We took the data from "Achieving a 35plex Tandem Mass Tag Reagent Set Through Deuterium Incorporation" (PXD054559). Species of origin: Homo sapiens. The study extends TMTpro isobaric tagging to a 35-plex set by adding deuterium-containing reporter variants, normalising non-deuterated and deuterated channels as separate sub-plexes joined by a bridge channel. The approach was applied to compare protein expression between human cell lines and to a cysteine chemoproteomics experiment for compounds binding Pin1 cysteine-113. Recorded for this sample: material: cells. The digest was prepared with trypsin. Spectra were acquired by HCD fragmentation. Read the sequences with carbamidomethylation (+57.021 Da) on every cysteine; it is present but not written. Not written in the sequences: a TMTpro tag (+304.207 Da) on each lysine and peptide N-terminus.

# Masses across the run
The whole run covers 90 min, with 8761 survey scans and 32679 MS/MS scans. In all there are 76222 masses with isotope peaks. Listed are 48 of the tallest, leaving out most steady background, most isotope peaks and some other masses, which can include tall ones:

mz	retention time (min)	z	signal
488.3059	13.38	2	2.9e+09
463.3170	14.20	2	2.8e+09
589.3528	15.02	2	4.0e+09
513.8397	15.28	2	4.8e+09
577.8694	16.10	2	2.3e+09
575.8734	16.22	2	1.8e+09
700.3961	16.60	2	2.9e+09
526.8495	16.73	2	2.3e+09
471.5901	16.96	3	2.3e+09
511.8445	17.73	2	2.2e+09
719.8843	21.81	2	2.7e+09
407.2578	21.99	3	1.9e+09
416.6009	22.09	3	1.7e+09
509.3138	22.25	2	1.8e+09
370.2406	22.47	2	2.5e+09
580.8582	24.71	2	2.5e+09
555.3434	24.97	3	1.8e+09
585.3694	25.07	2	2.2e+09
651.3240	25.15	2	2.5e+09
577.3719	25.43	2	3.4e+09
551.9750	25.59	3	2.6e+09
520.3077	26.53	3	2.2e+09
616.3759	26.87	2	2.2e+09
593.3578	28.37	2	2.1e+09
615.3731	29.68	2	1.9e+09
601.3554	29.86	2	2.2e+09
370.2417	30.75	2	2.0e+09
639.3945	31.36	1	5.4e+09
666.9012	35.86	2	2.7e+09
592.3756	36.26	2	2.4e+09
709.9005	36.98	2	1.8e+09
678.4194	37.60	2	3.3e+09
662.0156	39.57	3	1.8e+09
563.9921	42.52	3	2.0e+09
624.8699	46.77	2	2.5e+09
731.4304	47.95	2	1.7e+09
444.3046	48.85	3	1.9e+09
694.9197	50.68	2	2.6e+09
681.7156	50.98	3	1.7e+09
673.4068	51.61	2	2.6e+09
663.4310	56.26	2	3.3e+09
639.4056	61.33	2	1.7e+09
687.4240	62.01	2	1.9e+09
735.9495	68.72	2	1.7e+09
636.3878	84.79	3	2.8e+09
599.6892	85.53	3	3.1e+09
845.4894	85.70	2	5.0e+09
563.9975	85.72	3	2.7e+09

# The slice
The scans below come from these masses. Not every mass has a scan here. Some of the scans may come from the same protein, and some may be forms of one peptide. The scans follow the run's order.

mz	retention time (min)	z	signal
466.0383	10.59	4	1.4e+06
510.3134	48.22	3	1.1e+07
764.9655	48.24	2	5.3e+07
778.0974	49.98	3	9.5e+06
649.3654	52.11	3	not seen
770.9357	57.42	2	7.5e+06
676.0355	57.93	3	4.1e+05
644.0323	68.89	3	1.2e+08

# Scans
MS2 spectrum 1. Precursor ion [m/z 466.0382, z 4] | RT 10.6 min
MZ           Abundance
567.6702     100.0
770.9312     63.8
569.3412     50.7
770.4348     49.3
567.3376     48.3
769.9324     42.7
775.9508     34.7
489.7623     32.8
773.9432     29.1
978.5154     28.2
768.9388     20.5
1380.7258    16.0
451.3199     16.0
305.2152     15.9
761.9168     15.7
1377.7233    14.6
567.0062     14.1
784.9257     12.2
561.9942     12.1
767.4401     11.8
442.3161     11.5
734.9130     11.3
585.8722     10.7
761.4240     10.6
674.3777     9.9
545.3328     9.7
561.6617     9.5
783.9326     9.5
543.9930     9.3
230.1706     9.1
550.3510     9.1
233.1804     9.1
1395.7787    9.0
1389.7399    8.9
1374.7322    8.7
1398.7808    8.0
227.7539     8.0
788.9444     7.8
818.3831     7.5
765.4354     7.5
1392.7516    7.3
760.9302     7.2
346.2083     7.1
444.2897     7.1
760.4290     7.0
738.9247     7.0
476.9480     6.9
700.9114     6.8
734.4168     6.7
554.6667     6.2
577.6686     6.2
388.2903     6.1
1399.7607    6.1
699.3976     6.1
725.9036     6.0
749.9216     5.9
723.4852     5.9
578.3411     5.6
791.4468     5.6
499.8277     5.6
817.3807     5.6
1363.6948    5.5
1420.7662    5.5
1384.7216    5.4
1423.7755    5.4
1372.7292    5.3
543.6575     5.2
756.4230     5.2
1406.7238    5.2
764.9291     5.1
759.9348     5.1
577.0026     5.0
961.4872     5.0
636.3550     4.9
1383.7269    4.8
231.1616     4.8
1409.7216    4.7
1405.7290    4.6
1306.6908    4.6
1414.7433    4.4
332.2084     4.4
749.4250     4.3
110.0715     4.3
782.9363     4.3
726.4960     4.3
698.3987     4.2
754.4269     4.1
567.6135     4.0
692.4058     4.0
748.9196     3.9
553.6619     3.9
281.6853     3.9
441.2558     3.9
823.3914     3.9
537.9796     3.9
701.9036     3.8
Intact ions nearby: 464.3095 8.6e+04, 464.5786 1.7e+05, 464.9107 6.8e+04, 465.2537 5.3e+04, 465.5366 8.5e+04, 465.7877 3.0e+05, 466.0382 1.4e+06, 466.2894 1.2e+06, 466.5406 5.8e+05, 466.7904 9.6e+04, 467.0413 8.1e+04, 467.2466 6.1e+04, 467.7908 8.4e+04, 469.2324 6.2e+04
Marked peaks: 451.3199: y1, 442.3161: y2^2, 499.8277: y3^2, 550.3510: y4^2, 585.8722: y5^2, 700.9114: y7^2, 231.1616: b1^2, 281.6853: b2^2, 346.2083: b3^2, 978.5154: b6, 489.7623: b6^2, 692.4058: y7-NH3^2, 545.3328: b2-NH3, 674.3777: b3-NH3, 961.4872: b6-NH3, 305.2152: cleaved tag
First choice: RTEATDKK - good
Protein: Ensconsin (MAP7, Q14244)

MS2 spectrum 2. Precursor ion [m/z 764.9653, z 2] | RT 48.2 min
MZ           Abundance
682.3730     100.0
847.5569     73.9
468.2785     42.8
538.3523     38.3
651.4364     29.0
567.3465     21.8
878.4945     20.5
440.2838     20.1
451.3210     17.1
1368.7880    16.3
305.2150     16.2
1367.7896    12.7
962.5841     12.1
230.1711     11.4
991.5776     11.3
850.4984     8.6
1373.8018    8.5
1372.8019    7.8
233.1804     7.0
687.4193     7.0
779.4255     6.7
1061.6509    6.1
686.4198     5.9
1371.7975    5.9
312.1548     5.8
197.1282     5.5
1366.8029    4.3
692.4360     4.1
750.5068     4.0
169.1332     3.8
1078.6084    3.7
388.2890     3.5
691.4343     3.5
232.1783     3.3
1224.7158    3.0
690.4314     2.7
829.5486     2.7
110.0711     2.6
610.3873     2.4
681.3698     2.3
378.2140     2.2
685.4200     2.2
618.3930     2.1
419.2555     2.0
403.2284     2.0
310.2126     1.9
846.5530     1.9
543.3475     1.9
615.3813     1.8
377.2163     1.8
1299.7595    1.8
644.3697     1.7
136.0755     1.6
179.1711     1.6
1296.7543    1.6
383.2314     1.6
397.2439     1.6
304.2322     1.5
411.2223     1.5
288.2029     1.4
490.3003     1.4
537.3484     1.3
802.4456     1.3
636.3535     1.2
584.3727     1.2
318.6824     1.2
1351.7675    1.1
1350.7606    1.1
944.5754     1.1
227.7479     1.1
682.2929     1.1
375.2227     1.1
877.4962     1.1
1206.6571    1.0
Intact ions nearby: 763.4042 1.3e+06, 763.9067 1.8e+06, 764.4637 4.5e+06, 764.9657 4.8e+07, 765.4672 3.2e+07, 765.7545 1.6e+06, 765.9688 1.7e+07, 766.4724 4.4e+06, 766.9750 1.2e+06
Marked peaks: 451.3210: y1, 538.3523: y2, 651.4364: y3, 750.5068: y4, 847.5569: y5, 962.5841: y6, 1061.6509: y7, 468.2785: b1, 567.3465: b2, 682.3730: b3, 779.4255: b4, 878.4945: b5, 991.5776: b6, 1078.6084: b7, 829.5486: y5-H2O, 944.5754: y6-H2O, 440.2838: a1, 850.4984: a5, 169.1332: internal-PV-CO, 197.1282: internal-PV, 310.2126: internal-PVI, 312.1548: internal-VDP, 397.2439: internal-PVIS, 411.2223: internal-VDPV, 136.0755: immonium Y, 305.2150: cleaved tag
First choice: YVDPVISK - firm
Protein: Ensconsin (MAP7, Q14244)

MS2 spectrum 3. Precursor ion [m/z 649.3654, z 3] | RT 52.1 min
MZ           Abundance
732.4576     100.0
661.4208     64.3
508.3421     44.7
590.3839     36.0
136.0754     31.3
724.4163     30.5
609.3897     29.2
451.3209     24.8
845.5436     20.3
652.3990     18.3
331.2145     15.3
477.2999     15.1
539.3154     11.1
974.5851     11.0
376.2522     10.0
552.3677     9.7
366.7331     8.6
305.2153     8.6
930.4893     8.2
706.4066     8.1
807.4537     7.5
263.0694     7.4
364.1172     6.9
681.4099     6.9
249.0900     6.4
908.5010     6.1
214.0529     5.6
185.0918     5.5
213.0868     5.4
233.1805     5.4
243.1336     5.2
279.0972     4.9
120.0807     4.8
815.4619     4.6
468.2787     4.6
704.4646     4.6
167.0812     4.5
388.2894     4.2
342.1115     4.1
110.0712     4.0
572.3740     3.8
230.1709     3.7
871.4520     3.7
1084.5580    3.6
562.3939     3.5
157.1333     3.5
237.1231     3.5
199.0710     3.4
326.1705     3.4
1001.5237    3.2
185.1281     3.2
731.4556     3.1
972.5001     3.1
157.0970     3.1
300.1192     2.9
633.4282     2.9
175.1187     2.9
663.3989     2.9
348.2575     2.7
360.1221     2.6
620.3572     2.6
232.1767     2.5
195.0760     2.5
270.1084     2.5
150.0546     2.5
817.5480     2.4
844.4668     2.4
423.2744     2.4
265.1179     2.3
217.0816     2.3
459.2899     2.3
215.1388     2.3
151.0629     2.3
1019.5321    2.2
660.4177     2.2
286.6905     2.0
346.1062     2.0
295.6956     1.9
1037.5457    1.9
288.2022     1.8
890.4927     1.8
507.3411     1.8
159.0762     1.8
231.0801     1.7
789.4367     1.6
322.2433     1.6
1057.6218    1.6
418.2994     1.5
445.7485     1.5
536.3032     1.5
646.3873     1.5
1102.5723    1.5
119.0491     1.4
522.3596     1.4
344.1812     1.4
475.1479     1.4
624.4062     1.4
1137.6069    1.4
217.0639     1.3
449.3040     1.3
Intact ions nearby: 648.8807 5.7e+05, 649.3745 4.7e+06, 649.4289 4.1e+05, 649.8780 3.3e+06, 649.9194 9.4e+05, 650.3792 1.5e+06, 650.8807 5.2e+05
Marked peaks: 451.3209: y1, 508.3421: y2, 609.3897: y3, 724.4163: y4, 871.4520: y5, 972.5001: y6, 376.2522: b1, 477.2999: b2, 590.3839: b3, 661.4208: b4, 732.4576: b5, 845.5436: b6, 974.5851: b7, 706.4066: y4-H2O, 807.4537: y5-CH4SO, 908.5010: y6-CH4SO, 1037.5457: y7-CH4SO, 459.2899: b2-H2O, 572.3740: b3-H2O, 1057.6218: b8-H2O, 348.2575: a1, 449.3040: a2, 562.3939: a3, 633.4282: a4, 704.4646: a5, 817.5480: a6, 157.1333: internal-LA-CO, 159.0762: internal-TG, 185.1281: internal-LA, 199.0710: internal-DT-H2O, 215.1388: internal-TL, 217.0816: internal-DT, 231.0801: internal-TM(ox)-H2O, 243.1336: internal-LE, 249.0900: internal-TM(ox), 263.0694: internal-M(ox)D, 326.1705: internal-LET-H2O, 344.1812: internal-LET, 346.1062: internal-TM(ox)D-H2O, 364.1172: internal-TM(ox)D, 305.2153: cleaved tag
First choice: ATLAALETM(ox)DTGK - firm
Protein: Retinaldehyde dehydrogenase 3 (ALDH1A3, P47895)

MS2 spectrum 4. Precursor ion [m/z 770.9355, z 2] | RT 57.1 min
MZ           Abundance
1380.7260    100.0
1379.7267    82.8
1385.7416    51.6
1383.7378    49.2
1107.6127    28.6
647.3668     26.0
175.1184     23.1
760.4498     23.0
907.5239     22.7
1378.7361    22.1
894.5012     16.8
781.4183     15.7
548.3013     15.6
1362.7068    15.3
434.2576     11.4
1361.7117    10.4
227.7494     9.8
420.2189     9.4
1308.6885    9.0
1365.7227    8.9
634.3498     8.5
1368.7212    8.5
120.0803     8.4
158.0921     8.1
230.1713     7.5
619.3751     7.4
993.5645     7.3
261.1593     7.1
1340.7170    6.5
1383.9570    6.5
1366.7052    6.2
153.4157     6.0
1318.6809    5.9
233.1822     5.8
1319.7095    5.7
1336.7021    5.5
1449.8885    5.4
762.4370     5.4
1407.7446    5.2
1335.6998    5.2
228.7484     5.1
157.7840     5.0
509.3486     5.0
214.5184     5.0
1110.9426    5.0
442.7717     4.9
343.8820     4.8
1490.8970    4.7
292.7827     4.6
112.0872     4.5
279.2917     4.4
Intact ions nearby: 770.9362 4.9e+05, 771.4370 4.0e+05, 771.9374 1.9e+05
Marked peaks: 175.1184: y1, 420.2189: y4, 634.3498: y6, 781.4183: y7, 894.5012: y8, 993.5645: y9, 1107.6127: y10, 434.2576: b1, 548.3013: b2, 647.3668: b3, 760.4498: b4, 907.5239: b5, 158.0921: y1-NH3, 619.3751: a3, 112.0872: immonium R-NH3, 120.0803: immonium F
First choice: ENVLFLTSGTR - firm
Protein: Ensconsin (MAP7, Q14244)

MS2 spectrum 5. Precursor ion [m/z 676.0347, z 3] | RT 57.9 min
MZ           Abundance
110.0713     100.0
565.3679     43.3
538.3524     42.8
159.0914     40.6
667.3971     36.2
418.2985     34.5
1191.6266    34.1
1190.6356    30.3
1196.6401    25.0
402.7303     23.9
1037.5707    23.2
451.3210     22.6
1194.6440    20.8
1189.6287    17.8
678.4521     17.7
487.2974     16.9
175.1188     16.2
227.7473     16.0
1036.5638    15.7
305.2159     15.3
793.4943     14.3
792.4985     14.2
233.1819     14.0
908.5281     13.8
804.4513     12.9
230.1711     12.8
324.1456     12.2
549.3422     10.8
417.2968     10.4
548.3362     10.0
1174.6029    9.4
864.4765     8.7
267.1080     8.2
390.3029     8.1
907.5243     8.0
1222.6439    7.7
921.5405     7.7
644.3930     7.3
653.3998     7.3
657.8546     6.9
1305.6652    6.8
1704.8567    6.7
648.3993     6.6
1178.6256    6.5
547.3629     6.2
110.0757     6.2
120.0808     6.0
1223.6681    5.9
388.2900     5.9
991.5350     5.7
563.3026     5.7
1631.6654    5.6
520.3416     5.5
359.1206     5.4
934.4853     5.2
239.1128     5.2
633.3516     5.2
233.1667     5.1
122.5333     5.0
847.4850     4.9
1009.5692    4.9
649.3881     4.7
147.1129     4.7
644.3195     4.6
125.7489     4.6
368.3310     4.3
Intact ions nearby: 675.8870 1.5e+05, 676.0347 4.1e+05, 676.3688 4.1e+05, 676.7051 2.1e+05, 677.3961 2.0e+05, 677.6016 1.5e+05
Marked peaks: 451.3210: y1, 538.3524: y2, 667.3971: y3, 804.4513: y4, 402.7303: y4^2, 418.2985: b1, 565.3679: b2, 678.4521: b3, 792.4985: b4, 907.5243: b5, 1036.5638: b6, 1222.6439: b7, 520.3416: y2-H2O, 649.3881: y3-H2O, 547.3629: b2-H2O, 390.3029: a1, 1194.6440: a7, 239.1128: internal-HE-CO, 267.1080: internal-HE, 324.1456: internal-WH, 359.1206: internal-NN(deam)E, 110.0713: immonium H, 120.0808: immonium F, 159.0914: immonium W, 305.2159: cleaved tag
First choice: IFINN(deam)EWHESK - good
Protein: Retinaldehyde dehydrogenase 3 (ALDH1A3, P47895)

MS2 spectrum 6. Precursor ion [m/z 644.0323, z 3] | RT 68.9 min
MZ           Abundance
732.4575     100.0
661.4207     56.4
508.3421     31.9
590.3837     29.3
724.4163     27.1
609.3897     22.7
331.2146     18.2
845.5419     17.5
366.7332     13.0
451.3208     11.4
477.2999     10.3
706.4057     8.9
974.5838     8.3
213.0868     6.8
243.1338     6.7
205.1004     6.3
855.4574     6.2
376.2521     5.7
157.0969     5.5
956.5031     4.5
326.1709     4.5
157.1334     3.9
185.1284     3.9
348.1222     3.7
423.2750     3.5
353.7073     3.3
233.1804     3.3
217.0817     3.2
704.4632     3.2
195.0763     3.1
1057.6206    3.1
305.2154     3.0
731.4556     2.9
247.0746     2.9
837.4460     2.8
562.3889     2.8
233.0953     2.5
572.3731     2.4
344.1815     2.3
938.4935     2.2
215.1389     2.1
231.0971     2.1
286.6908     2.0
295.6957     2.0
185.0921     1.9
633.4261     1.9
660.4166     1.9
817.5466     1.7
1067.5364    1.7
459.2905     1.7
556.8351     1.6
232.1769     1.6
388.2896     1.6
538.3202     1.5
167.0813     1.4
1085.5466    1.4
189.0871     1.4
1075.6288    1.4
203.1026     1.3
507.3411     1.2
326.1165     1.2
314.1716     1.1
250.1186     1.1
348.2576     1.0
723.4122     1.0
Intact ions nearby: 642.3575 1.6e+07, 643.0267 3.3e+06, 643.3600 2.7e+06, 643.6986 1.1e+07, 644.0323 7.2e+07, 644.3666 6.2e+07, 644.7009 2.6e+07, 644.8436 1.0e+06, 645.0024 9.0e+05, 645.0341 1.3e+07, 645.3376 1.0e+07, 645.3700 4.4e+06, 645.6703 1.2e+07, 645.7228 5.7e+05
Against scan 3, the neutral mass is about 16.00 Da lighter. Shared peaks include scan 3's b4, b5, b6, b7, y1, y2, y3 and y4. Shifted by that mass: scan 3's y5 to 855.4574, y6 to 956.5031.
Marked peaks: 451.3208: y1, 508.3421: y2, 609.3897: y3, 724.4163: y4, 855.4574: y5, 956.5031: y6, 1085.5466: y7, 376.2521: b1, 477.2999: b2, 590.3837: b3, 661.4207: b4, 732.4575: b5, 845.5419: b6, 974.5838: b7, 1075.6288: b8, 706.4057: y4-H2O, 353.7073: y4-H2O^2, 837.4460: y5-H2O, 938.4935: y6-H2O, 1067.5364: y7-H2O, 459.2905: b2-H2O, 572.3731: b3-H2O, 1057.6206: b8-H2O, 348.2576: a1, 562.3889: a3, 633.4261: a4, 704.4632: a5, 817.5466: a6, 157.1334: internal-LA-CO, 185.1284: internal-LA, 189.0871: internal-DT-CO, 203.1026: internal-ET-CO, 205.1004: internal-TM-CO, 213.0868: internal-ET-H2O, 215.1389: internal-TL, 217.0817: internal-DT, 231.0971: internal-ET, 233.0953: internal-TM, 243.1338: internal-LE, 247.0746: internal-MD, 314.1716: internal-ALE, 326.1709: internal-LET-H2O, 344.1815: internal-LET, 348.1222: internal-TMD, 305.2154: cleaved tag
First choice: ATLAALETMDTGK - firm
Protein: Retinaldehyde dehydrogenase 3 (ALDH1A3, P47895)

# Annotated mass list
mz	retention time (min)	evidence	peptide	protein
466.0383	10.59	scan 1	RTEATDKK	MAP7
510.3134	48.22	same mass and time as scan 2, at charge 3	YVDPVISK	MAP7
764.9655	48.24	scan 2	YVDPVISK	MAP7
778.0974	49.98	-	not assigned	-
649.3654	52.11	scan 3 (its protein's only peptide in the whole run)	ATLAALETM(ox)DTGK	ALDH1A3 (rests on one peptide)
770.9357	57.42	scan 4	ENVLFLTSGTR	MAP7
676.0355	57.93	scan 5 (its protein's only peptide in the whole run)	IFINN(deam)EWHESK	ALDH1A3 (rests on one peptide)
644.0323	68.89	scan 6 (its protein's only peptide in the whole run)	ATLAALETMDTGK	ALDH1A3 (rests on one peptide)

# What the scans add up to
- Scans 1, 2 and 4: 3 peptides of Ensconsin (MAP7, Q14244). These scans cover residues 190-197, 301-311 and 612-619 of its 749 residues.
- Scans 3, 5 and 6: 2 peptides of Retinaldehyde dehydrogenase 3 (ALDH1A3, P47895). These scans cover residues 34-44 and 112-124 of its 512 residues.